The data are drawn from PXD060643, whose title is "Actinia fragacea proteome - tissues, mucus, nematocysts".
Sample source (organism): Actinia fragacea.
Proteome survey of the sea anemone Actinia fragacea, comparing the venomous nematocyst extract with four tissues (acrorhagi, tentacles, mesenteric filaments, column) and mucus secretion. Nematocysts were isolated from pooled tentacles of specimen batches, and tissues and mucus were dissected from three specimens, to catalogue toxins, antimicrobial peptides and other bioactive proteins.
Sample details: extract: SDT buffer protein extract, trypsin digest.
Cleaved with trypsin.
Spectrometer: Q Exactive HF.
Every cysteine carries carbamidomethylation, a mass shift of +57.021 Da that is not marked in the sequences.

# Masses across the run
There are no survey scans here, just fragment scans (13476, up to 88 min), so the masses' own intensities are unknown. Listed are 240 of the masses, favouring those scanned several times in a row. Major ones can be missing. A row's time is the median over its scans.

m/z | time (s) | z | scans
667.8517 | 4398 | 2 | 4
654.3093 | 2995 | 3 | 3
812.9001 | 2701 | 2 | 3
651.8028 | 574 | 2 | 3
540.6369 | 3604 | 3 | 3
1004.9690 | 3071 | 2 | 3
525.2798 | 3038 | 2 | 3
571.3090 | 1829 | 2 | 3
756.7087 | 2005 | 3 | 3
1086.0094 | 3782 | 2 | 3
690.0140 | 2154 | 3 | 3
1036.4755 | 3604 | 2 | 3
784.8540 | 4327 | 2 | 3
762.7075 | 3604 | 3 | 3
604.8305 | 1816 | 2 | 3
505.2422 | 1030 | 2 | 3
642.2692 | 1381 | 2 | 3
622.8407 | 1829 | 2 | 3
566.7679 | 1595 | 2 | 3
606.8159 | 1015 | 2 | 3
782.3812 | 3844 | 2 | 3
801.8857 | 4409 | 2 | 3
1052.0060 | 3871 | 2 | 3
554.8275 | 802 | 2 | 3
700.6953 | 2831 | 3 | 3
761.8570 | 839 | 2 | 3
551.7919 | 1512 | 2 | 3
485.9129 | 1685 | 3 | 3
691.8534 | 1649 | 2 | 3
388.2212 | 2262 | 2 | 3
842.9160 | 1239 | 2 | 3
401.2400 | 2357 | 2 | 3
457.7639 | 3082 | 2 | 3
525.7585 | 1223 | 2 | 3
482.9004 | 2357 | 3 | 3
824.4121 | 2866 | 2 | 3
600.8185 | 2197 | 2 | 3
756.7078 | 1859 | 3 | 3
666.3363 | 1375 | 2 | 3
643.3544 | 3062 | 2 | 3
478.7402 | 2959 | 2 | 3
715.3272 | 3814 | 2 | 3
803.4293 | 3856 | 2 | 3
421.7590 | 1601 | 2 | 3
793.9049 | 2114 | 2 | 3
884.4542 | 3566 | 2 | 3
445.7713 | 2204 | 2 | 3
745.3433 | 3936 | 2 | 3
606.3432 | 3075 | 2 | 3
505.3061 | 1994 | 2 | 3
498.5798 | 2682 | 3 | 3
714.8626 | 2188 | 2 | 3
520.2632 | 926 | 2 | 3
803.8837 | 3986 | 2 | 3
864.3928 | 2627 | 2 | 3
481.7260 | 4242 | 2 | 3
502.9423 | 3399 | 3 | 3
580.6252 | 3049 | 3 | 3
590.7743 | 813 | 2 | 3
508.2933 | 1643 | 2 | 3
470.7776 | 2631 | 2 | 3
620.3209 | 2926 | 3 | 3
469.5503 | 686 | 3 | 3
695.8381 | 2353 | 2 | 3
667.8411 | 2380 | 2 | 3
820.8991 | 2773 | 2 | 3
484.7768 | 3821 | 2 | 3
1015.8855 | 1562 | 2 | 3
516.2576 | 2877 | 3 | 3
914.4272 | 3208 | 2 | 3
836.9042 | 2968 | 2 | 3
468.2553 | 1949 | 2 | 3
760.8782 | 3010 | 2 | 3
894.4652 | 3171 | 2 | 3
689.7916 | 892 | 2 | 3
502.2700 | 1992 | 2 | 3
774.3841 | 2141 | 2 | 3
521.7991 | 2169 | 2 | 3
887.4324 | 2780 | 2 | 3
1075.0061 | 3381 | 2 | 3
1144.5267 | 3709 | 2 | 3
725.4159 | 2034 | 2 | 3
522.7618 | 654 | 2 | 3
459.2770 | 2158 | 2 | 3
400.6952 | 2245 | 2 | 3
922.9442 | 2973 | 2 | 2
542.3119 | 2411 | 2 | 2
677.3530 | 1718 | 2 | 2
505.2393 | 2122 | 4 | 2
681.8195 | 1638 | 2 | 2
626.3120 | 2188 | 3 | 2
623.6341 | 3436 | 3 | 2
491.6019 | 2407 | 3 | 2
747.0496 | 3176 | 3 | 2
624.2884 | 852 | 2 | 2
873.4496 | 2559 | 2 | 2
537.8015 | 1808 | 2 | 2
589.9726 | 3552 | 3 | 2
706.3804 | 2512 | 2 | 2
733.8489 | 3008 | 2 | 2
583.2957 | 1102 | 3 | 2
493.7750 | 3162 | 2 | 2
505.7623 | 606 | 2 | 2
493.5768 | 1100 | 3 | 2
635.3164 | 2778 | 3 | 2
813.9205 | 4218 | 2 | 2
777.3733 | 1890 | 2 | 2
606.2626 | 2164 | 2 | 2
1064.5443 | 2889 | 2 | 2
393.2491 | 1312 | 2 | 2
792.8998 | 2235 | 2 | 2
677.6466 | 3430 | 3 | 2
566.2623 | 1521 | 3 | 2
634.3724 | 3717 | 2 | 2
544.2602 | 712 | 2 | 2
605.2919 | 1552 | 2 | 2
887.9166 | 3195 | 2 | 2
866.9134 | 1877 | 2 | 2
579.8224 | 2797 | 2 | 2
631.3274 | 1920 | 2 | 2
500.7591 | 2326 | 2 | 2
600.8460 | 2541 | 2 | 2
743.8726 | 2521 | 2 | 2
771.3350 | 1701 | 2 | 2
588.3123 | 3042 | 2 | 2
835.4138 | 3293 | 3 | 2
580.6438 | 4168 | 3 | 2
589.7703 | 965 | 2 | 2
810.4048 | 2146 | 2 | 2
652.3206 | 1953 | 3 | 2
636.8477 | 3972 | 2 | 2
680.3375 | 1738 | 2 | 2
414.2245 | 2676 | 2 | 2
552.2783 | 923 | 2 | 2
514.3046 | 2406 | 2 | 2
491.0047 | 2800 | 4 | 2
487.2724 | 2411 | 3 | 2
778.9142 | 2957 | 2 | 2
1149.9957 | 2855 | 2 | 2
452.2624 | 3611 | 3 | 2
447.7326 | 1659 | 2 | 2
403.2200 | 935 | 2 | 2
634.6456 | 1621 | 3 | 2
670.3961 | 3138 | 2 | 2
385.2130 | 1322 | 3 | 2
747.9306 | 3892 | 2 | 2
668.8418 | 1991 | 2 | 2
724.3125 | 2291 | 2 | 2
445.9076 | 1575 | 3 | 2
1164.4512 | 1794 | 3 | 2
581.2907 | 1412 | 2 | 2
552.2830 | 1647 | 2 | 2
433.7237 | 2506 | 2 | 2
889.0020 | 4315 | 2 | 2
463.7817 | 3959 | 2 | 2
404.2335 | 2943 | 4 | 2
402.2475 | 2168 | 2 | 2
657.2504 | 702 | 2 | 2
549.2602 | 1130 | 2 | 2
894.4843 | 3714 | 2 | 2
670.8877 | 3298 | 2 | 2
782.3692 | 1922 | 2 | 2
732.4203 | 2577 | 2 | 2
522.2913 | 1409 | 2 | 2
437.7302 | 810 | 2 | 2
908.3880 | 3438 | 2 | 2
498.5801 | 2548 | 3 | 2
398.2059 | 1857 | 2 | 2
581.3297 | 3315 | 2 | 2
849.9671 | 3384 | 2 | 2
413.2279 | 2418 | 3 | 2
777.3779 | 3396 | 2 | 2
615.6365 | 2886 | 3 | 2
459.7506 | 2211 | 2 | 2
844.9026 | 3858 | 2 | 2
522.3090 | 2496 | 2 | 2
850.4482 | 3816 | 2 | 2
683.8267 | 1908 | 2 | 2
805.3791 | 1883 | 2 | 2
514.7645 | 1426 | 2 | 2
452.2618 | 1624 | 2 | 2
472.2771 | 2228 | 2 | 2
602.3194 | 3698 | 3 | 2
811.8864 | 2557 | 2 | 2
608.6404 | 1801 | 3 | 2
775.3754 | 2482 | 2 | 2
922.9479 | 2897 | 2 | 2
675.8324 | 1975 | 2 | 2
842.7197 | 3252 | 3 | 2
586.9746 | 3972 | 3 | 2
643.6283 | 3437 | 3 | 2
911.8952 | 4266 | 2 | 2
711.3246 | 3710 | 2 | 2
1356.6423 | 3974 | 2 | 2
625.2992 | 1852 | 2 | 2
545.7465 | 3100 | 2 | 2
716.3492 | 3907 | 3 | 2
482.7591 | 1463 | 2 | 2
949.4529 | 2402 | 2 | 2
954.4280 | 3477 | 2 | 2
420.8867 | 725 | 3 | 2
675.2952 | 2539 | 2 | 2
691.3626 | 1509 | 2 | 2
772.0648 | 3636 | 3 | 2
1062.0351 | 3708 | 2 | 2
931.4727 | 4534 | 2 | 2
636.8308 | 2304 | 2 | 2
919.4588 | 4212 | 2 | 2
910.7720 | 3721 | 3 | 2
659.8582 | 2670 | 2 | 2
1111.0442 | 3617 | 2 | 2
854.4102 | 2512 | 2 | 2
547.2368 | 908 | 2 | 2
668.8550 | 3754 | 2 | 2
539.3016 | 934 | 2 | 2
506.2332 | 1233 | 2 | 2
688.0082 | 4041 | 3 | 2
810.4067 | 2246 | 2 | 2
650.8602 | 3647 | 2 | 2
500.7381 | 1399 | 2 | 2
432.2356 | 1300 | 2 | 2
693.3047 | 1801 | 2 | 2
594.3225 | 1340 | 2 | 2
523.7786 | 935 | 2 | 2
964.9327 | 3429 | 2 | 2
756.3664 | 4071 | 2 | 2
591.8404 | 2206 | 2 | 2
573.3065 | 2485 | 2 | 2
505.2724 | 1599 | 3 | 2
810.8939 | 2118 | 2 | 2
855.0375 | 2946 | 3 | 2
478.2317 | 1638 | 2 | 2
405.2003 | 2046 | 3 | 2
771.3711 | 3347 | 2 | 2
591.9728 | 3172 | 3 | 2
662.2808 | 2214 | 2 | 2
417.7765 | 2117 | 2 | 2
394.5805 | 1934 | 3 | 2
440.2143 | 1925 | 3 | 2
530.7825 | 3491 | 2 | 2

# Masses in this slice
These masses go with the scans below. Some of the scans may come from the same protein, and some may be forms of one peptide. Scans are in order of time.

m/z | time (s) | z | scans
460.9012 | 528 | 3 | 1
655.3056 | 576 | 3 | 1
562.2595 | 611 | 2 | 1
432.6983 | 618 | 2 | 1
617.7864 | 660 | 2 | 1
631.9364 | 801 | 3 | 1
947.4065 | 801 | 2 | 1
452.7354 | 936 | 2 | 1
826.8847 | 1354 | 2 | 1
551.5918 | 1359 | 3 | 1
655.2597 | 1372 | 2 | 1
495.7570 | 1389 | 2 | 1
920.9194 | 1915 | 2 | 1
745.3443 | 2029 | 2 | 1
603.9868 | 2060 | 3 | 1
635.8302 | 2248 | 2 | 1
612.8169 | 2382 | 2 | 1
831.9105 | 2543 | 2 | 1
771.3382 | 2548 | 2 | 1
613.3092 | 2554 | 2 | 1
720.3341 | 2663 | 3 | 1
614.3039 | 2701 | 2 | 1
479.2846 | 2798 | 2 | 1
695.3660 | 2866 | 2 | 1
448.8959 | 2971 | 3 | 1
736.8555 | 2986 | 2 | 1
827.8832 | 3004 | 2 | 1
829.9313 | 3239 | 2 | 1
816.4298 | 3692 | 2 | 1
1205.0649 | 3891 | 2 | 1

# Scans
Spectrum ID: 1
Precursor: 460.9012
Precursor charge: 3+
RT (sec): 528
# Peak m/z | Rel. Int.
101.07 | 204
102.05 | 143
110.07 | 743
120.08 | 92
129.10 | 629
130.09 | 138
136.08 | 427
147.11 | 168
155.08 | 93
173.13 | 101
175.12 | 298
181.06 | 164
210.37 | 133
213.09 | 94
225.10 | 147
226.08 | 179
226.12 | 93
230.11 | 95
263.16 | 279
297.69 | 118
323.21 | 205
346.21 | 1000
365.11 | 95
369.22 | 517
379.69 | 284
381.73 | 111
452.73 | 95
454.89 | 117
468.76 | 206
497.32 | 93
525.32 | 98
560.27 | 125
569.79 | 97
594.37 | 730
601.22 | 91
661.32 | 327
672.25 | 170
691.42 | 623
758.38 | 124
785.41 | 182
Labelled peaks: 101.07: a1, 175.12: y1, 225.10: b2-H2O, 226.08: b2-NH3, 297.69: y5++, 323.21: internal PPK, 346.21: y6++, 369.22: y3, 381.73: y7++, 454.89: precursor-H2O+++, 468.76: y9++, 497.32: y4, 569.79: y11++, 594.37: y5, 601.22: b6-H2O, 672.25: b7-H2O, 691.42: y6
Candidate: QNSDSSAPPKPPR
Chance of being right: 99%

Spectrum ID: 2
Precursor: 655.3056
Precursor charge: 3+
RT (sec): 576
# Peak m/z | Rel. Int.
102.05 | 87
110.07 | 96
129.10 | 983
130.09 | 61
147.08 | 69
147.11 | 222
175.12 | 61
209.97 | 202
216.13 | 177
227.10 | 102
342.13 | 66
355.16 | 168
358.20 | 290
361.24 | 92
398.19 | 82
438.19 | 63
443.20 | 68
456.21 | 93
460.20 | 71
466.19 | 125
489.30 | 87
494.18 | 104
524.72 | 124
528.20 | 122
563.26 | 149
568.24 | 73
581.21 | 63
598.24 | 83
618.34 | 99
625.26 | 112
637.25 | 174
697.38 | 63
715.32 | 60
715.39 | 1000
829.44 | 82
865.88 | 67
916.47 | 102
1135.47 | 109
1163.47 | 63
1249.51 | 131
Labelled peaks: 102.05: imm. E, 129.10: y1-H2O, 130.09: y1-NH3, 147.11: y1, 227.10: internal PE, 355.16: internal PEQ, 358.20: y6++, 361.24: y3, 456.21: internal PEQT, 460.20: internal KESN(deam), 489.30: y4, 524.72: b9++, 568.24: b10++, 618.34: y5, 625.26: b11++, 697.38: y6-H2O, 715.39: y6, 829.44: y7, 916.47: y8, 1135.47: b10, 1249.51: b11
Candidate: SEEDKKESN(deam)SNPEQTIK
Chance of being right: 80%

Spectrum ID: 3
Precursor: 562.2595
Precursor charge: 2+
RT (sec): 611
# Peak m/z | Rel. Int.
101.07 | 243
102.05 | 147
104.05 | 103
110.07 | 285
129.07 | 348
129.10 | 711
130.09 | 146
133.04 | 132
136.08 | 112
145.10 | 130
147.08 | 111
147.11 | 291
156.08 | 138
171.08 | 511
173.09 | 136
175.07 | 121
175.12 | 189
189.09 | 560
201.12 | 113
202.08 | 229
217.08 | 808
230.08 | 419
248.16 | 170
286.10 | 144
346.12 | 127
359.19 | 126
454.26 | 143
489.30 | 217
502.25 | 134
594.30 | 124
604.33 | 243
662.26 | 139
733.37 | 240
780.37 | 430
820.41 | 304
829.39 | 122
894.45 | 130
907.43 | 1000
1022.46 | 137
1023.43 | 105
Labelled peaks: 101.07: imm. Q, 102.05: imm. E, 129.10: y1-H2O, 130.09: y1-NH3, 147.08: internal SS-CO, 147.11: y1, 175.07: internal SS, 189.09: a2, 217.08: b2, 248.16: y2, 286.10: b3-H2O, 359.19: y3-NH3, 489.30: y4, 604.33: y5, 733.37: y6, 820.41: y7, 907.43: y8, 1022.46: y9
Candidate: TDSSEDLQTK
Chance of being right: 99%

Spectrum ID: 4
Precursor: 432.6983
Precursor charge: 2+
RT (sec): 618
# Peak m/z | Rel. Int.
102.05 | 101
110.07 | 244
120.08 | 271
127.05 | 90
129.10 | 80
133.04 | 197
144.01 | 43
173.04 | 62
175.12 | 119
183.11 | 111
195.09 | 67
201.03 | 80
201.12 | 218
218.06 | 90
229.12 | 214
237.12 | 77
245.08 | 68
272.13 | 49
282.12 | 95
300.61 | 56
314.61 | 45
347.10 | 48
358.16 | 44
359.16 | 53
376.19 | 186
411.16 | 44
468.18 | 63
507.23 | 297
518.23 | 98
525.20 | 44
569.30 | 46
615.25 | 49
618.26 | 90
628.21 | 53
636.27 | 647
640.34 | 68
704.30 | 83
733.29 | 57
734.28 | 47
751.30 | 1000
Labelled peaks: 102.05: imm. E, 175.12: y1, 201.12: a2, 229.12: b2, 245.08: internal DE, 272.13: y2-NH3, 358.16: b3, 359.16: y3-NH3, 376.19: y3, 507.23: y4, 618.26: y5-H2O, 636.27: y5, 733.29: y6-H2O, 734.28: y6-NH3, 751.30: y6
Candidate: IDEMSNR
Chance of being right: 95%

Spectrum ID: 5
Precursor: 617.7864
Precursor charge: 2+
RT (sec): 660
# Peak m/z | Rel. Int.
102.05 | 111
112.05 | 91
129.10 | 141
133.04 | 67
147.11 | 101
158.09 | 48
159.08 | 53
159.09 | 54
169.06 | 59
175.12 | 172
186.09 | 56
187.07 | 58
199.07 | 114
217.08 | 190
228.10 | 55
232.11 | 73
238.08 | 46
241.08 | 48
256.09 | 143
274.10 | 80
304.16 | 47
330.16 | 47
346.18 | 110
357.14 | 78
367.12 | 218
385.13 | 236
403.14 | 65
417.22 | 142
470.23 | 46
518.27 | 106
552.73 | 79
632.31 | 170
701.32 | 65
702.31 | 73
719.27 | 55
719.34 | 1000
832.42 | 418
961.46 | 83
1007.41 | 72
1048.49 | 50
Labelled peaks: 102.05: a1, 158.09: y1-NH3, 159.08: a2, 169.06: b2-H2O, 175.12: y1, 187.07: b2, 199.07: internal SE-H2O, 217.08: internal SE, 256.09: b3-H2O, 274.10: b3, 330.16: internal SEI, 346.18: y3, 385.13: b4-H2O, 403.14: b4, 417.22: y4, 518.27: y5, 632.31: y6, 701.32: y7-H2O, 702.31: y7-NH3, 719.34: y7, 832.42: y8, 961.46: y9, 1048.49: y10
Candidate: EGSEISNTAGNR
Chance of being right: 99%

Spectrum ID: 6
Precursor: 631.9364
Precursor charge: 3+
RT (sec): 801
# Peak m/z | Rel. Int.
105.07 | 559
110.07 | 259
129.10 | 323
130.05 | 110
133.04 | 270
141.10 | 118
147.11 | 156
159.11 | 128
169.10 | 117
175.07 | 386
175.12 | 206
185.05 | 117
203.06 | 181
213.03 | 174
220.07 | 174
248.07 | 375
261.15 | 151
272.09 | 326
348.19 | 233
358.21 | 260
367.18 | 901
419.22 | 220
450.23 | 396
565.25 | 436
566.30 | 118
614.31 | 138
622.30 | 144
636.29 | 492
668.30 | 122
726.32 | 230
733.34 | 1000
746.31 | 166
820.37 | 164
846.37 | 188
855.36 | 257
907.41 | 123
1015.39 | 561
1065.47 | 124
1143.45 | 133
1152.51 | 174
Labelled peaks: 110.07: imm. H, 141.10: internal PA-CO, 169.10: internal PA, 175.07: a2, 175.12: y1, 185.05: b2-H2O, 203.06: b2, 272.09: b3-H2O, 367.18: y7++, 450.23: y4, 565.25: y5, 636.29: y6, 733.34: y7, 746.31: y15++, 820.37: y8, 846.37: y17++, 907.41: y9, 1065.47: y11, 1143.45: b12-H2O, 1152.51: y12
Candidate: DSSIDSHSGTSSPADSSTR
Chance of being right: 90%

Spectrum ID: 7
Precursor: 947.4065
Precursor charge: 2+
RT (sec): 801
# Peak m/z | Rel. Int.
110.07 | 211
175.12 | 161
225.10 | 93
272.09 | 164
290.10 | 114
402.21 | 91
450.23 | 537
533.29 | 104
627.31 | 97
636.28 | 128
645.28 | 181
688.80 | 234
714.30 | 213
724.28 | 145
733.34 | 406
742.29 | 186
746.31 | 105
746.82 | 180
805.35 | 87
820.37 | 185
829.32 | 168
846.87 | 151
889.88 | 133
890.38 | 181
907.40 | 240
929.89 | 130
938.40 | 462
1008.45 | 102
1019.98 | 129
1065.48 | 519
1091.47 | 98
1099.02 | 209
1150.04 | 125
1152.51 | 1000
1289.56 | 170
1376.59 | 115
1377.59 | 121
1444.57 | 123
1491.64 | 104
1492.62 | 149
The same neutral mass as scan 6, at another charge and at about the same time. Shared peaks include that scan's y1, y4, y7, y8, y9, y11, y12 and y15++.
Labelled peaks: 110.07: imm. H, 175.12: y1, 225.10: internal SH, 272.09: b3-H2O, 290.10: b3, 450.23: y4, 636.28: y13-H2O++, 645.28: y13++, 688.80: y14++, 714.30: a7, 724.28: b7-H2O, 733.34: y7, 742.29: b7, 746.31: y15++, 746.82: y15++ isotope, 820.37: y8, 829.32: b8, 889.88: y18++, 890.38: y9-NH3, 907.40: y9, 938.40: precursor-H2O++, 1008.45: y10, 1065.48: y11, 1152.51: y12, 1289.56: y13, 1376.59: y14, 1377.59: y14 isotope, 1444.57: b15
Candidate: DSSIDSHSGTSSPADSSTR
Chance of being right: 99%

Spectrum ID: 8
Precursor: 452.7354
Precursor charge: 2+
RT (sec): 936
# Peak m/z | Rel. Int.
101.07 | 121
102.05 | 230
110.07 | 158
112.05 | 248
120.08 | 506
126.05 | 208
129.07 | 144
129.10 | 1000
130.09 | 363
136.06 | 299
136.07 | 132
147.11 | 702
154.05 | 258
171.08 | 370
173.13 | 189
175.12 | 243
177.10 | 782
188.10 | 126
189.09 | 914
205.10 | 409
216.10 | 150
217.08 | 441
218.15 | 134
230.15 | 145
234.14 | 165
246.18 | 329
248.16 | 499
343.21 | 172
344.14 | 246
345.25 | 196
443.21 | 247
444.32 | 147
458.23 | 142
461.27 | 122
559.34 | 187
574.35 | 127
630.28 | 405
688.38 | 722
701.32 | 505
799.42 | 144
Labelled peaks: 102.05: imm. E, 129.10: y1-H2O, 130.09: y1-NH3, 147.11: y1, 189.09: a2, 217.08: b2, 246.18: y2, 344.14: internal EDV, 345.25: y3, 443.21: internal EDVV, 444.32: y4, 559.34: y5, 688.38: y6, 799.42: y7-H2O
Candidate: SEEDVVVK
Chance of being right: 99%

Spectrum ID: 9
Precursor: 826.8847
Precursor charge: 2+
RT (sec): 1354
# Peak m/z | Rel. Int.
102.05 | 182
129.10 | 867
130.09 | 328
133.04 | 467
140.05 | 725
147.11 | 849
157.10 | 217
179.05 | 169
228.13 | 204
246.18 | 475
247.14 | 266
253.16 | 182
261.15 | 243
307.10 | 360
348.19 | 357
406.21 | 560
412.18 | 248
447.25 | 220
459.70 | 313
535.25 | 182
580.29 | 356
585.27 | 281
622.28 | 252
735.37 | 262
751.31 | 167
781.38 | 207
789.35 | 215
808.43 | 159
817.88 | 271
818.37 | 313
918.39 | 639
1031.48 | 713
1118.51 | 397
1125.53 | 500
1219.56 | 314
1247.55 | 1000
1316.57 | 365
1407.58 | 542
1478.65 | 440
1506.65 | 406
Labelled peaks: 102.05: imm. E, 129.10: y1-H2O, 130.09: y1-NH3, 133.04: imm. C(cam), 147.11: y1, 246.18: y2, 253.16: b2-NH3, 406.21: y3, 459.70: b7++, 535.25: y4, 622.28: y5, 735.37: y6, 789.35: b6, 817.88: precursor-H2O++, 818.37: precursor-NH3++, 918.39: b7, 1031.48: b8, 1118.51: b9, 1219.56: a10, 1247.55: b10, 1407.58: b11, 1478.65: a12, 1506.65: b12
Candidate: IRETCEELSECVK
Chance of being right: 99%

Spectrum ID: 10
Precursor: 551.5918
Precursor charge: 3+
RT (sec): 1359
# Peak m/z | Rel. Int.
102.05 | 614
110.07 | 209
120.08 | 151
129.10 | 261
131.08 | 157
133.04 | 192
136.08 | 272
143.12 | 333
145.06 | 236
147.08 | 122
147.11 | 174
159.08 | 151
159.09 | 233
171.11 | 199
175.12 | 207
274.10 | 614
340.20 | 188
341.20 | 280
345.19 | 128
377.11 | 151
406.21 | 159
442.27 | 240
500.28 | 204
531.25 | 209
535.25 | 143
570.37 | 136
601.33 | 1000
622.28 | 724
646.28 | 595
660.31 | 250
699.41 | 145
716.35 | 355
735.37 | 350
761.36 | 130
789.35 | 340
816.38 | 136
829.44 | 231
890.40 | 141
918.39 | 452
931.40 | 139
The same neutral mass as scan 9, at another charge and at about the same time. Shared peaks include that scan's b6, b7, y1, y3, y4, y5 and y6.
Labelled peaks: 102.05: imm. E, 129.10: y1-H2O, 133.04: imm. C(cam), 147.11: y1, 377.11: internal SEC, 406.21: y3, 500.28: b4, 535.25: y4, 622.28: y5, 660.31: b5, 735.37: y6, 761.36: a6, 789.35: b6, 890.40: a7, 918.39: b7
Candidate: IRETCEELSECVK
Chance of being right: 99%

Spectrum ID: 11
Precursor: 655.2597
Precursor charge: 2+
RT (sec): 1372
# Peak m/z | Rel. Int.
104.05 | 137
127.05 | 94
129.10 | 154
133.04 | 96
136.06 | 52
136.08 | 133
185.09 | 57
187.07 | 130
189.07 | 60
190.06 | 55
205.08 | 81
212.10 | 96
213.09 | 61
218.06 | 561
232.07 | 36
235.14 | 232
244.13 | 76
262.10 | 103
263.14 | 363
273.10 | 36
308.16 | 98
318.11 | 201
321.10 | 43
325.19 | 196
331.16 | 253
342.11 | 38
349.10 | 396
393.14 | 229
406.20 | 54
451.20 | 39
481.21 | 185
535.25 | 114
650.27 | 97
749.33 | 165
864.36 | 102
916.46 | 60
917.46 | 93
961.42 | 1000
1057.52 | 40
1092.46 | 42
Labelled peaks: 104.05: imm. M, 133.04: a1, 185.09: internal PD-CO, 189.07: internal GM, 190.06: a2, 213.09: internal PD, 218.06: b2, 321.10: a3, 349.10: b3, 406.20: y4, 481.21: y9++, 535.25: y5, 650.27: y6, 749.33: y7, 864.36: y8, 961.42: y9, 1092.46: y10
Candidate: CGMPDVDESGSR
Chance of being right: 99%

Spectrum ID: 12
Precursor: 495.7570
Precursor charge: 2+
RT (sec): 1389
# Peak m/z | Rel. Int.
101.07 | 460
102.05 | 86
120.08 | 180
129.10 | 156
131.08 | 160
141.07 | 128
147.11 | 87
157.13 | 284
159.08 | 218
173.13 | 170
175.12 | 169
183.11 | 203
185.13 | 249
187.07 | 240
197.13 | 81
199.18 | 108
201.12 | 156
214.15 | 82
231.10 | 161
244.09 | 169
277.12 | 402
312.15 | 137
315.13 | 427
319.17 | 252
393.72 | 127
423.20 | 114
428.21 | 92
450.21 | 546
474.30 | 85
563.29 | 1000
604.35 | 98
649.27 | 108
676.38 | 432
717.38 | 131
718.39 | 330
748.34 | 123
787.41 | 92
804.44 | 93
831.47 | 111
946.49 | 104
Labelled peaks: 101.07: imm. Q, 159.08: a2, 175.12: y1, 187.07: b2, 244.09: internal DQ, 315.13: b3, 319.17: y3, 393.72: y7-H2O++, 428.21: b4, 450.21: y4, 563.29: y5, 676.38: y6, 787.41: y7-NH3, 804.44: y7
Candidate: ADQIIMGSR
Chance of being right: 99%

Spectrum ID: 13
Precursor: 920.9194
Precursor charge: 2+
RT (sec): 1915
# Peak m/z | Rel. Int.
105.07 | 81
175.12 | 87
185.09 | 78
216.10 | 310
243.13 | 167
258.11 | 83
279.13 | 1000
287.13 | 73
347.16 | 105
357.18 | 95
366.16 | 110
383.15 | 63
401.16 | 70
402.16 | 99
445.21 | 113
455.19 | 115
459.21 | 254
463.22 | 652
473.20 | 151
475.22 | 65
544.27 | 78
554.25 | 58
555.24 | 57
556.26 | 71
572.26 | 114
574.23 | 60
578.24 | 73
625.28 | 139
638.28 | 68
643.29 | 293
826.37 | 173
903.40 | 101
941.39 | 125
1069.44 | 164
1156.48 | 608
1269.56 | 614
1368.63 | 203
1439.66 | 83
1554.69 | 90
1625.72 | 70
Labelled peaks: 175.12: y1, 216.10: b2, 258.11: internal ADA, 287.13: b3, 347.16: y3, 357.18: internal ADAV, 402.16: b4, 455.19: b5-H2O, 473.20: b5, 475.22: y4, 544.27: a6, 554.25: b6-H2O, 555.24: b6-NH3, 572.26: b6, 638.28: y5, 826.37: y7, 941.39: y8, 1069.44: y9, 1156.48: y10, 1269.56: y11, 1368.63: y12, 1439.66: y13, 1554.69: y14, 1625.72: y15
Candidate: SQADAVLSQDSTYQGDR
Chance of being right: 99%

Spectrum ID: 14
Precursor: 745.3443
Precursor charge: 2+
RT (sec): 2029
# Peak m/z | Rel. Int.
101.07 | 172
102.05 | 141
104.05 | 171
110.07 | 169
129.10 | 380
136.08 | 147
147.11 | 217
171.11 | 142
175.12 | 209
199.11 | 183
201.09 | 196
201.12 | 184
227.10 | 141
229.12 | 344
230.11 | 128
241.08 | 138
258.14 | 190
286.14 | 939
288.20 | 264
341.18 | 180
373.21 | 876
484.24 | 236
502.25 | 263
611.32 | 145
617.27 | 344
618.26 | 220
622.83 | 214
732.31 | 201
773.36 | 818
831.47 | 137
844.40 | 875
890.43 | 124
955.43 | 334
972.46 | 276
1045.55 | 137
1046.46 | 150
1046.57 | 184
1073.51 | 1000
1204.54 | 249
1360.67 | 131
Labelled peaks: 101.07: imm. Q, 102.05: imm. E, 104.05: imm. M, 129.10: y1-H2O, 147.11: y1, 199.11: internal EP-CO, 201.12: internal DL-CO, 227.10: internal EP, 229.12: internal DL, 230.11: internal TQ, 258.14: a3, 286.14: b3, 373.21: y3, 484.24: y4-H2O, 502.25: y4, 617.27: y5, 773.36: y7, 844.40: y8, 955.43: y9-NH3, 972.46: y9, 1073.51: y10, 1204.54: y11
Candidate: GDLMTQAGVDEPEK
Chance of being right: 99%

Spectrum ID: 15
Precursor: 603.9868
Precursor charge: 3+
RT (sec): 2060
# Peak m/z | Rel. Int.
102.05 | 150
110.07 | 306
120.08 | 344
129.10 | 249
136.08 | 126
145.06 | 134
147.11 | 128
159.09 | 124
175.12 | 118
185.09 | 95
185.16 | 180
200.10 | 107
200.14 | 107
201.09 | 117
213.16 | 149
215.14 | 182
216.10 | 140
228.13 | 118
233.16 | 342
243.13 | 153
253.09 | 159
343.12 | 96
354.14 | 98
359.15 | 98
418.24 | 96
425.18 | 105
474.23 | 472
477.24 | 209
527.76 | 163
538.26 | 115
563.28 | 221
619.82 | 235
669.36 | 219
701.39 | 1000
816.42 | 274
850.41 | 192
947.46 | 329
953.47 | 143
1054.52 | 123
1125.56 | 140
Labelled peaks: 110.07: imm. H, 145.06: b2, 175.12: y1, 185.09: internal PS, 185.16: internal LV-CO, 200.14: internal NL-CO, 213.16: internal LV, 216.10: internal TN, 228.13: internal NL, 253.09: internal HD, 343.12: b4-NH3, 354.14: internal THD, 418.24: y4, 425.18: internal ATHD, 477.24: y9++, 527.76: y10++, 563.28: y11++, 619.82: y12++, 669.36: y13++, 701.39: y7, 816.42: y8, 953.47: y9, 1054.52: y10, 1125.56: y11
Candidate: SGTNLVIATHDPSVVGSR
Chance of being right: 99%

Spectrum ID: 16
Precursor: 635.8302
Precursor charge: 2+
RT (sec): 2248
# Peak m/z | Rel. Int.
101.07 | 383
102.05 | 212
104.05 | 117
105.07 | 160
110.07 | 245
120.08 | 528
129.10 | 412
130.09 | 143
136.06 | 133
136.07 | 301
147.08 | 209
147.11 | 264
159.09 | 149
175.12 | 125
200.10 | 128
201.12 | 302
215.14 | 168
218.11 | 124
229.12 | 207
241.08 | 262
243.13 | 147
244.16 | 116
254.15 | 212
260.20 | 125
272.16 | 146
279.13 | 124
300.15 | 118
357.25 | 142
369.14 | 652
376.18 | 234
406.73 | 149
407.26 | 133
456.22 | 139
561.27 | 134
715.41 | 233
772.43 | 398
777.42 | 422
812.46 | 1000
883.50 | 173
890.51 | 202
Labelled peaks: 101.07: imm. Q, 102.05: a1, 120.08: imm. F, 129.10: y1-H2O, 130.09: y1-NH3, 147.11: y1, 200.10: internal QA, 241.08: b2-H2O, 260.20: y2, 357.25: y3, 369.14: b3-H2O, 406.73: y7++, 456.22: internal PPNF, 715.41: y6, 812.46: y7, 883.50: y8
Candidate: EEQAPPNFPIK isolated at M+1
Chance of being right: 99%

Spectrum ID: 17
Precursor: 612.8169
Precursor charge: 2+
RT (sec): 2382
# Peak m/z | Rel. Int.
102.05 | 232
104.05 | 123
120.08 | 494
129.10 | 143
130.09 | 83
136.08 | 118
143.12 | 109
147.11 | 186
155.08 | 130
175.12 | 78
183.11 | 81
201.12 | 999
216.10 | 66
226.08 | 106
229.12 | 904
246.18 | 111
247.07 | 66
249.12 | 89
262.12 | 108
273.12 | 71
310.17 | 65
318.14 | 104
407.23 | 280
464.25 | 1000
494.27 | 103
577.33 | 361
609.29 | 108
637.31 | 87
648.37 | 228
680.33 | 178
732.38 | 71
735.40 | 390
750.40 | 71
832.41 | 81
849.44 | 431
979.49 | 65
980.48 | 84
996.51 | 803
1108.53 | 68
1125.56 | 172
Labelled peaks: 102.05: imm. E, 120.08: imm. F, 129.10: y1-H2O, 130.09: y1-NH3, 136.08: imm. Y, 147.11: y1, 155.08: internal GP, 201.12: a2, 229.12: b2, 262.12: internal FN, 273.12: internal NSA, 310.17: y2, 318.14: internal GPY, 407.23: y3, 464.25: y4, 577.33: y5, 648.37: y6, 735.40: y7, 832.41: y8-NH3, 849.44: y8, 979.49: y9-NH3, 996.51: y9, 1108.53: y10-NH3, 1125.56: y10
Candidate: VEFNSAIGPYK
Chance of being right: 99%

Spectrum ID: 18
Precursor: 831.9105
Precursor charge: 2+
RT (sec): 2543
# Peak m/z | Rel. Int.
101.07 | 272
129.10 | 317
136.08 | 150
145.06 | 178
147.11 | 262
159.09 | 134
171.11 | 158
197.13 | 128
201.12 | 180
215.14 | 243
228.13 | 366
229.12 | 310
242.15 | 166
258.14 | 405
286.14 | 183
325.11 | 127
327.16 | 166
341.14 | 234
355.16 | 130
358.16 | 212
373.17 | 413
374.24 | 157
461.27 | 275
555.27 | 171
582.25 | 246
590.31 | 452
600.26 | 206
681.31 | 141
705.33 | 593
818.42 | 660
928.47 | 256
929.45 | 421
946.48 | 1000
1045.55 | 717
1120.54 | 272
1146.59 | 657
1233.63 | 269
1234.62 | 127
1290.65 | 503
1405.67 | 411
Labelled peaks: 101.07: imm. Q, 129.10: y1-H2O, 145.06: b2, 147.11: y1, 171.11: internal GL, 201.12: internal TV, 228.13: internal VQ, 229.12: internal LD, 242.15: internal QL, 258.14: b3, 286.14: internal GLD, 355.16: b4-H2O, 358.16: internal LDE, 373.17: b4, 374.24: y3, 461.27: y4, 590.31: y5, 600.26: b7-H2O, 705.33: y6, 818.42: y7, 928.47: y8-H2O, 929.45: y8-NH3, 946.48: y8, 1045.55: y9, 1146.59: y10, 1233.63: y11, 1290.65: y12, 1405.67: y13
Candidate: SGLDGSTVQLDESNLK
Chance of being right: 99%

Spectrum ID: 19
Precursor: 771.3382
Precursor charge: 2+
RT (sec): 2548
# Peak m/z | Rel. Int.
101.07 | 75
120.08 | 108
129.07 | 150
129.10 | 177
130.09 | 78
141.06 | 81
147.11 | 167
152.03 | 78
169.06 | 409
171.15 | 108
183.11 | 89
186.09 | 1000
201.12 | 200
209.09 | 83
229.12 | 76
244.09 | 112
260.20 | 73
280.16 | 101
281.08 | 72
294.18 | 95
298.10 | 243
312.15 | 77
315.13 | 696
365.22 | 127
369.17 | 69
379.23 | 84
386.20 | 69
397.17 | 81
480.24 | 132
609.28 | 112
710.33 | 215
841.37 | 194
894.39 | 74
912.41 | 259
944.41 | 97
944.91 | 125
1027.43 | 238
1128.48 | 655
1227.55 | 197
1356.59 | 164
Labelled peaks: 101.07: imm. Q, 120.08: imm. F, 129.10: y1-H2O, 130.09: y1-NH3, 147.11: y1, 169.06: b2-NH3, 183.11: internal VT-H2O, 186.09: b2, 201.12: internal VT, 229.12: internal EV, 294.18: y2, 298.10: b3-NH3, 315.13: b3, 365.22: y3, 397.17: b4-NH3, 480.24: y4, 609.28: y5, 710.33: y6, 841.37: y7, 894.39: y8-H2O, 912.41: y8, 1027.43: y9, 1128.48: y10, 1227.55: y11, 1356.59: y12
Candidate: GQEVTDAMTEDAFK
Chance of being right: 90%

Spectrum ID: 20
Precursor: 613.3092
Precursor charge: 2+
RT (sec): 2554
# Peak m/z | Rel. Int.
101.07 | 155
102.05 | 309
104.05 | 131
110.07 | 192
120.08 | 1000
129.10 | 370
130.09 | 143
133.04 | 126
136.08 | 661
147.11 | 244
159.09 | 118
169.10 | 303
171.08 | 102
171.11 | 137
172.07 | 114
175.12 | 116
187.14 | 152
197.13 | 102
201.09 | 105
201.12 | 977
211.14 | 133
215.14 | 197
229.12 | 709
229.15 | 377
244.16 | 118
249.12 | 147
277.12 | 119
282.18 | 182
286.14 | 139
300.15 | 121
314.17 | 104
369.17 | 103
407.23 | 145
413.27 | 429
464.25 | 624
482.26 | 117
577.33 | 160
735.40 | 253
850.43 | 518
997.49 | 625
Compared with scan 17, the neutral mass is about 0.98 Da heavier. The peaks in common include that scan's b2, y1, y3, y4, y5 and y7. Moved by the same mass: that scan's y8 to 850.43, y9 to 997.49.
Labelled peaks: 102.05: imm. E, 120.08: imm. F, 129.10: y1-H2O, 130.09: y1-NH3, 136.08: imm. Y, 147.11: y1, 171.11: internal IG, 201.12: a2, 229.12: b2, 249.12: internal EF-CO, 277.12: internal EF, 407.23: y3, 464.25: y4, 577.33: y5, 735.40: y7, 850.43: y8, 997.49: y9
Candidate: VEFN(deam)SAIGPYK
Chance of being right: 99%

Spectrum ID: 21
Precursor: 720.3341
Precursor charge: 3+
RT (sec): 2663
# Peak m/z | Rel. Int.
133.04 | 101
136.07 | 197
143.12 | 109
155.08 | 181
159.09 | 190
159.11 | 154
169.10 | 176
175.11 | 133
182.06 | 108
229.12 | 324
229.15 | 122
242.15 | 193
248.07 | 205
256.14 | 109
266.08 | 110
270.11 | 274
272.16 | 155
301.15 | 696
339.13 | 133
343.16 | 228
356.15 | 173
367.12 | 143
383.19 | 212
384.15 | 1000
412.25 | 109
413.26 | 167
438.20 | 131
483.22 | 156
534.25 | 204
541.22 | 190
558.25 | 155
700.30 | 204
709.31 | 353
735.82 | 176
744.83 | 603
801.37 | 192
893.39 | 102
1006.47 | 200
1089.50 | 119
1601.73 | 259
Labelled peaks: no ion series assigned
Candidate: no peptide assigned

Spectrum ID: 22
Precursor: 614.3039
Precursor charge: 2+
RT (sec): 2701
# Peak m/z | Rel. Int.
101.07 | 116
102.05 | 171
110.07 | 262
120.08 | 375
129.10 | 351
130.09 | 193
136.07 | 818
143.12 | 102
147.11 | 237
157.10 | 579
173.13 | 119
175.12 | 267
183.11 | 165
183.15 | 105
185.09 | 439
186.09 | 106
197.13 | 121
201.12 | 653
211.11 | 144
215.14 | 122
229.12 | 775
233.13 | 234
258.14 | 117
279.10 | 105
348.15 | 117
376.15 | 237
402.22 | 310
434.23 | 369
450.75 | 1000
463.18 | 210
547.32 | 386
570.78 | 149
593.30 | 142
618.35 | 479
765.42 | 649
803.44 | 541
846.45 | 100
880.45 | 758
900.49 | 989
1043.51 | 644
Labelled peaks: 120.08: imm. F, 136.07: imm. Y, 157.10: a2, 175.12: y1, 185.09: b2, 279.10: internal YD, 348.15: b3, 376.15: internal PYD, 434.23: y4, 463.18: b4, 547.32: y5, 570.78: y10++, 618.35: y6, 765.42: y7, 880.45: y8, 1043.51: y9
Candidate: SPYDFAIGTTR
Chance of being right: 99%

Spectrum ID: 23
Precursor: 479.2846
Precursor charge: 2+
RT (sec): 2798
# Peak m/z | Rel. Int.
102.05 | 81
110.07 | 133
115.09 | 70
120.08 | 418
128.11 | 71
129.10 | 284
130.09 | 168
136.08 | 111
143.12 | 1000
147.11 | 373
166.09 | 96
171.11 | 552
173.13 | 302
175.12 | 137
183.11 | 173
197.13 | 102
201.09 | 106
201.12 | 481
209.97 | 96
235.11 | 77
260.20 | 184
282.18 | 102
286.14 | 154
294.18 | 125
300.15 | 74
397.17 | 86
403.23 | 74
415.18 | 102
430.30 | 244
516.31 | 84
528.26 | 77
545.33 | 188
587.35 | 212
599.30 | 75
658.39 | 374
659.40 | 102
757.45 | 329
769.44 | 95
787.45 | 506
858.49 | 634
Labelled peaks: 102.05: imm. E, 129.10: y1-H2O, 130.09: y1-NH3, 143.12: a2, 147.11: y1, 171.11: b2, 201.09: internal AE, 260.20: y2, 286.14: internal LDG, 300.15: b3, 415.18: internal ELDG, 430.30: y4, 528.26: b5, 545.33: y5, 769.44: y7-H2O, 787.45: y7, 858.49: y8
Candidate: VAELDGLLK
Chance of being right: 99%

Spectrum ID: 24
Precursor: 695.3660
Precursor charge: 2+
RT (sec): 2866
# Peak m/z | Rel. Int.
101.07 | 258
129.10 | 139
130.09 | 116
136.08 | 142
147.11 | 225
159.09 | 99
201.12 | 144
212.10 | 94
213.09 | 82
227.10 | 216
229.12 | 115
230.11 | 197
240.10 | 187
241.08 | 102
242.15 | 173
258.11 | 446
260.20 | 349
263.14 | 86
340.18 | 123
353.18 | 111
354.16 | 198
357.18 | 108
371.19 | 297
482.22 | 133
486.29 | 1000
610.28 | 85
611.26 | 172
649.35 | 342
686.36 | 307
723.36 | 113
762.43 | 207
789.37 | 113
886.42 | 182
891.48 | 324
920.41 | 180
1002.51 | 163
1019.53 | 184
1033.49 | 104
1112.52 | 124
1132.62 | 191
Labelled peaks: 101.07: a1, 129.10: y1-H2O, 130.09: y1-NH3, 136.08: imm. Y, 147.11: y1, 227.10: internal PE, 230.11: a2, 240.10: b2-H2O, 241.08: b2-NH3, 242.15: internal LQ, 258.11: b2, 260.20: y2, 340.18: internal PEI, 353.18: b3-H2O, 354.16: b3-NH3, 371.19: b3, 482.22: b4-NH3, 486.29: y4, 610.28: b5-H2O, 611.26: b5-NH3, 649.35: y5, 686.36: precursor-H2O++, 723.36: b6-H2O, 762.43: y6, 886.42: b7-H2O, 891.48: y7, 1002.51: y8-NH3, 1019.53: y8, 1112.52: b9-H2O, 1132.62: y9
Candidate: QELQELYPEIK
Chance of being right: 99%

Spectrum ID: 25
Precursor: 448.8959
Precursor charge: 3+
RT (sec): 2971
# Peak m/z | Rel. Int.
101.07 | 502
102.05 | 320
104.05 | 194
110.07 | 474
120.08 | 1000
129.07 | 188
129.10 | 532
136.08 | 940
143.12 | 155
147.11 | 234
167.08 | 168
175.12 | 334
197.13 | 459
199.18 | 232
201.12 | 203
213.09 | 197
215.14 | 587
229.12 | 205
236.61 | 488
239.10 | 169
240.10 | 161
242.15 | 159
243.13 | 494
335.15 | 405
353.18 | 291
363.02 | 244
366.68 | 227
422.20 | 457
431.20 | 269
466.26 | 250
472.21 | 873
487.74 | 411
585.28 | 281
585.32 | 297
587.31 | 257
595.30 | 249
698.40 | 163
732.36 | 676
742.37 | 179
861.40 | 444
Labelled peaks: 101.07: a1, 102.05: imm. E, 110.07: imm. H, 120.08: imm. F, 175.12: y1, 215.14: internal EL-CO, 236.61: y3++, 240.10: b2-H2O, 243.13: internal EL, 335.15: y2, 353.18: b3-H2O, 366.68: y5++, 422.20: y6-H2O++, 431.20: y6++, 466.26: b4-H2O, 472.21: y3, 487.74: y7++, 585.28: y4, 595.30: b5-H2O, 732.36: y5, 742.37: b6-H2O, 861.40: y6
Candidate: QELLEFLHCR
Chance of being right: 99%

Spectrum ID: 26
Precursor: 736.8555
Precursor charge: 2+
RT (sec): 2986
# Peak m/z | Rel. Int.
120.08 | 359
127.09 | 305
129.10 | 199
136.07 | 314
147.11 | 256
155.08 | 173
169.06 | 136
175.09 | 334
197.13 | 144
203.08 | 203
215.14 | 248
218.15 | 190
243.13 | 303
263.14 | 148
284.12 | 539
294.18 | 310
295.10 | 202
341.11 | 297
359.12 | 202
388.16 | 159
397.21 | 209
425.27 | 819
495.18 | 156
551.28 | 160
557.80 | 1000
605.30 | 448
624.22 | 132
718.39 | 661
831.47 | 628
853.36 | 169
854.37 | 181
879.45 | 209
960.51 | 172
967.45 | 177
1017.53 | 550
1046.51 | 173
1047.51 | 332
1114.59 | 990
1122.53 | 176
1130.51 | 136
Labelled peaks: 127.09: internal PG-CO, 129.10: y1-H2O, 147.11: y1, 155.08: internal PG, 169.06: b2-H2O, 215.14: internal EI-CO, 218.15: y2, 243.13: internal EI, 284.12: internal PGE, 341.11: b4-H2O, 359.12: b4, 388.16: internal ICN, 397.21: internal PGEI, 495.18: b6-H2O, 557.80: y10++, 605.30: y5, 624.22: b7-H2O, 718.39: y6, 831.47: y7, 960.51: y8, 1017.53: y9, 1114.59: y10
Candidate: EGGDPGEIICNIAK
Chance of being right: 99%

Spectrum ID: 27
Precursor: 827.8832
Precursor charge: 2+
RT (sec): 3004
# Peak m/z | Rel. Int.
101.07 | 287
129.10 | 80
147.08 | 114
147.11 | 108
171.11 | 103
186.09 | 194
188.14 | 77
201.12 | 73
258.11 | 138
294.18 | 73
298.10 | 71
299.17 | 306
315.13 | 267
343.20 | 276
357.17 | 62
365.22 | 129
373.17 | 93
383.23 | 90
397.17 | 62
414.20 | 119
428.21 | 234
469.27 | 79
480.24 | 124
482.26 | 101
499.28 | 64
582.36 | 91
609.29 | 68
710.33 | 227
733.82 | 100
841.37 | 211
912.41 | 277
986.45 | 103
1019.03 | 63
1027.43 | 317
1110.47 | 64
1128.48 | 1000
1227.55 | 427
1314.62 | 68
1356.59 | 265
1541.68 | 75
Relative to scan 19, the neutral mass is about 113.09 Da heavier. Shared peaks include scan 19's y5, y6, y7, y8, y9, y10, y11 and y12. Shifted by that mass: scan 19's b2 to 299.17 (b3 here), b3 to 428.21 (b4 here).
Labelled peaks: 101.07: imm. Q, 129.10: y1-H2O, 147.11: y1, 171.11: b2, 186.09: internal GQ, 201.12: internal VT, 258.11: internal QE, 294.18: y2, 299.17: b3, 315.13: internal GQE, 357.17: internal QEV, 365.22: y3, 414.20: internal GQEV, 428.21: b4, 480.24: y4, 609.29: y5, 710.33: y6, 733.82: y13-H2O++, 841.37: y7, 912.41: y8, 1027.43: y9, 1110.47: y10-H2O, 1128.48: y10, 1227.55: y11, 1356.59: y12, 1541.68: y14
Candidate: IGQEVTDAMTEDAFK
Chance of being right: 99%

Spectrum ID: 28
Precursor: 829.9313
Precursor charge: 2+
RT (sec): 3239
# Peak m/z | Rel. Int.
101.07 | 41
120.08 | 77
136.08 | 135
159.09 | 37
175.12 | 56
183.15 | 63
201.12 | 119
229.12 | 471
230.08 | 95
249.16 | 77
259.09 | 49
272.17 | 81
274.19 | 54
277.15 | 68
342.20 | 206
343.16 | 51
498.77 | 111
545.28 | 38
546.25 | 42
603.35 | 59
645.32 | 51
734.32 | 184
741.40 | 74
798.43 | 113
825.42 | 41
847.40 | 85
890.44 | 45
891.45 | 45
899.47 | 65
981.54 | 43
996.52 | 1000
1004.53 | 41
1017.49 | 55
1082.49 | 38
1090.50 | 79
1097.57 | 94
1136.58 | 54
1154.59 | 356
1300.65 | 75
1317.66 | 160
Labelled peaks: 136.08: imm. Y, 175.12: y1, 201.12: a2, 229.12: b2, 249.16: internal LY-CO, 272.17: y2, 277.15: internal LY, 342.20: b3, 498.77: y9++, 545.28: y4, 645.32: b6-H2O, 741.40: y6, 798.43: y7, 899.47: y8, 996.52: y9, 1097.57: y10, 1136.58: y11-H2O, 1154.59: y11, 1317.66: y12
Candidate: VELYGTPTGPVCLPR
Chance of being right: 99%

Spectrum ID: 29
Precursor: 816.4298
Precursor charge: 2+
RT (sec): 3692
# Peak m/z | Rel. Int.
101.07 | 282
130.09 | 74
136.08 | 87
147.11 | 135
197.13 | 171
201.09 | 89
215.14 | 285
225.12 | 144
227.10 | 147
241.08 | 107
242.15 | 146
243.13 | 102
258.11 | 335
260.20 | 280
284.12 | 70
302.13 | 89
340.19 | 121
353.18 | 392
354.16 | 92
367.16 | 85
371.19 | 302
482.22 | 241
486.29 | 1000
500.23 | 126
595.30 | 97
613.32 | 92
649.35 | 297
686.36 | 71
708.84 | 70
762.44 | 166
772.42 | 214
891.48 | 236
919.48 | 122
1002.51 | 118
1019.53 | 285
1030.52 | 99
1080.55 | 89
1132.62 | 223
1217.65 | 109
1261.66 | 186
Relative to scan 24, this peptide measures about 242.13 Da heavier. The peaks in common include scan 24's y1, y2, y4, y5, y6, y7, y8 and y9. Shifted by that mass: that scan's b2 to 500.23 (b4 here), b3 to 613.32 (b5 here).
Labelled peaks: 101.07: imm. Q, 130.09: y1-NH3, 136.08: imm. Y, 147.11: y1, 215.14: a2, 225.12: b2-H2O, 227.10: internal PE, 242.15: internal LQ, 243.13: b2, 258.11: internal QE, 260.20: y2, 340.19: internal PEI, 353.18: b3-H2O, 354.16: b3-NH3, 371.19: b3, 482.22: b4-H2O, 486.29: y4, 500.23: b4, 595.30: b5-H2O, 613.32: b5, 649.35: y5, 686.36: y11-H2O++, 762.44: y6, 891.48: y7, 1002.51: y8-NH3, 1019.53: y8, 1132.62: y9, 1261.66: y10
Candidate: ELQELQELYPEIK
Chance of being right: 99%

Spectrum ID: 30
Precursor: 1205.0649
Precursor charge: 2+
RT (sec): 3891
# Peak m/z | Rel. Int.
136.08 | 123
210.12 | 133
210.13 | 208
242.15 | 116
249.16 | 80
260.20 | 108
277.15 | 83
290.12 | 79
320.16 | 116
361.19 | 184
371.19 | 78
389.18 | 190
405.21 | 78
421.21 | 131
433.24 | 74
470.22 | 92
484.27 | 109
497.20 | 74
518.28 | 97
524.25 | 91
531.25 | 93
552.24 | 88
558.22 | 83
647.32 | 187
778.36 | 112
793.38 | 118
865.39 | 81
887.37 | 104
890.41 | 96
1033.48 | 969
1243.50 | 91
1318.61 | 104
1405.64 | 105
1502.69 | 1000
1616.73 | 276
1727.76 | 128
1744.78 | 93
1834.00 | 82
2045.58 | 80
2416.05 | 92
Labelled peaks: 136.08: imm. Y, 242.15: internal LQ, 249.16: internal YL-CO, 260.20: y2, 277.15: internal YL, 290.12: b3, 320.16: internal GVY, 361.19: a4, 389.18: b4, 405.21: internal YLQ, 421.21: internal TGVY, 470.22: internal PSLGD, 518.28: y4, 524.25: a5, 552.24: b5, 647.32: y5, 778.36: y6, 793.38: b7, 865.39: y7, 890.41: b8-NH3, 1033.48: y9, 1318.61: y12, 1405.64: y13, 1502.69: y14, 1616.73: y15, 1727.76: y16-NH3, 1744.78: y16
Candidate: MTGVYLQNPSLGDPASMEEELK
Chance of being right: 99%

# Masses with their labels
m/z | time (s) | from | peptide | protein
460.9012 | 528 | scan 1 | QNSDSSAPPKPPR | Unconventional myosin-XVIIIa-like (A0A6P8H9N8)
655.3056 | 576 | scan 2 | SEEDKKESN(deam)SNPEQTIK (uncertain) | Synaptic functional regulator FMR1-like (A0A6P8HXS9), if the peptide is right
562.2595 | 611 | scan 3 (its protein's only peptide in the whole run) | TDSSEDLQTK | Sperm-associated antigen 6 (A0A6P8HJY2) (rests on one peptide)
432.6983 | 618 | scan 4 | IDEMSNR | Heat shock factor-binding protein 1 (A0A6P8ICN9)
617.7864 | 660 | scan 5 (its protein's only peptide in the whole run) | EGSEISNTAGNR | Dedicator of cytokinesis protein 7-like (A0A6P8IJN2) (rests on one peptide)
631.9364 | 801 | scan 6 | DSSIDSHSGTSSPADSSTR | Unconventional myosin-XVIIIa-like (A0A6P8H9N8)
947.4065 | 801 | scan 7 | DSSIDSHSGTSSPADSSTR | Unconventional myosin-XVIIIa-like (A0A6P8H9N8)
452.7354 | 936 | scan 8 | SEEDVVVK | Microtubule-associated protein 1B-like (A0A6P8IAZ9)
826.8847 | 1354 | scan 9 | IRETCEELSECVK | Cytochrome b-c1 complex subunit 6, mitochondrial-like (A0A6P8HS37)
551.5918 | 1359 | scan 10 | IRETCEELSECVK | Cytochrome b-c1 complex subunit 6, mitochondrial-like (A0A6P8HS37)
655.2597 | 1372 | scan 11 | CGMPDVDESGSR | Matrilysin-like (A0A6P8HNB5)
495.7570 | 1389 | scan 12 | ADQIIMGSR | Universal stress protein A-like protein (A0A6P8IRU8)
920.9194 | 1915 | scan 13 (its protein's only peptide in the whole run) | SQADAVLSQDSTYQGDR | Regulator of nonsense transcripts 1-like (A0A6P8IDS2) (rests on one peptide)
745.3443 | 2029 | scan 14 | GDLMTQAGVDEPEK | Heat shock factor-binding protein 1 (A0A6P8ICN9)
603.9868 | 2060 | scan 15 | SGTNLVIATHDPSVVGSR | Synaptic functional regulator FMR1-like (A0A6P8HXS9)
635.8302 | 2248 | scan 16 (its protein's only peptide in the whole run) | EEQAPPNFPIK isolated at M+1 | non-specific serine/threonine protein kinase (A0A6P8IBI6) (rests on one peptide)
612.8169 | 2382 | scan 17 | VEFNSAIGPYK | Glutamate dehydrogenase (A0A6P8IK58)
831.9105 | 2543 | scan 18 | SGLDGSTVQLDESNLK | Unconventional myosin-XVIIIa-like (A0A6P8H9N8)
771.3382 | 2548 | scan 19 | GQEVTDAMTEDAFK | Histone-binding protein N1/N2-like isoform X1 (A0A6P8HW04)
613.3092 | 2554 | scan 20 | VEFN(deam)SAIGPYK | Glutamate dehydrogenase (A0A6P8IK58)
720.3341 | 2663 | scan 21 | unknown | -
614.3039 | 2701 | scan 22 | SPYDFAIGTTR | Sushi, von Willebrand factor type A, EGF and pentraxin domain-containing protein 1-like (A0A6P8HQJ9)
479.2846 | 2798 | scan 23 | VAELDGLLK | Proteasome activator complex subunit 3-like (A0A6P8IJ42)
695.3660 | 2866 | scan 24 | QELQELYPEIK | Histone-binding protein N1/N2-like isoform X1 (A0A6P8HW04)
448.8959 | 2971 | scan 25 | QELLEFLHCR | Cytochrome b-c1 complex subunit 6, mitochondrial-like (A0A6P8HS37)
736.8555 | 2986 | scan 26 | EGGDPGEIICNIAK | Universal stress protein A-like protein (A0A6P8IRU8)
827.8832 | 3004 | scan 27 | IGQEVTDAMTEDAFK | Histone-binding protein N1/N2-like isoform X1 (A0A6P8HW04)
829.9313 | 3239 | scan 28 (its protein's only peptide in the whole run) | VELYGTPTGPVCLPR | Amine oxidase (A0A6P8JAX2) (rests on one peptide)
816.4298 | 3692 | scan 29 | ELQELQELYPEIK | Histone-binding protein N1/N2-like isoform X1 (A0A6P8HW04)
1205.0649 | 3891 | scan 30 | MTGVYLQNPSLGDPASMEEELK | Cdc42-interacting protein 4 homolog (A0A6P8IB18)

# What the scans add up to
- Scans 1, 6, 7 and 18: 3 peptides of Unconventional myosin-XVIIIa-like (LOC116286766, A0A6P8H9N8, Actinia tenebrosa). These scans cover residues 232-244, 441-456 and 2122-2140 of its 2206 residues.
- Scans 4 and 14: 2 peptides of Heat shock factor-binding protein 1 (LOC116299072, A0A6P8ICN9, Actinia tenebrosa). These scans cover residues 46-52 and 61-74 of its 74 residues.
- Scans 9, 10 and 25: 2 peptides of Cytochrome b-c1 complex subunit 6, mitochondrial-like (LOC116295505, A0A6P8HS37, Actinia tenebrosa). These scans cover residues 53-65 and 89-98 of its 111 residues.
- Scans 12 and 26: 2 peptides of Universal stress protein A-like protein (LOC116304091, A0A6P8IRU8, Actinia tenebrosa). These scans cover residues 98-111 and 115-123 of its 165 residues.
- Scans 19, 24, 27 and 29: 4 peptides of Histone-binding protein N1/N2-like isoform X1 (LOC116293519, A0A6P8HW04, Actinia tenebrosa). These scans cover residues 143-157 and 424-436 of its 550 residues.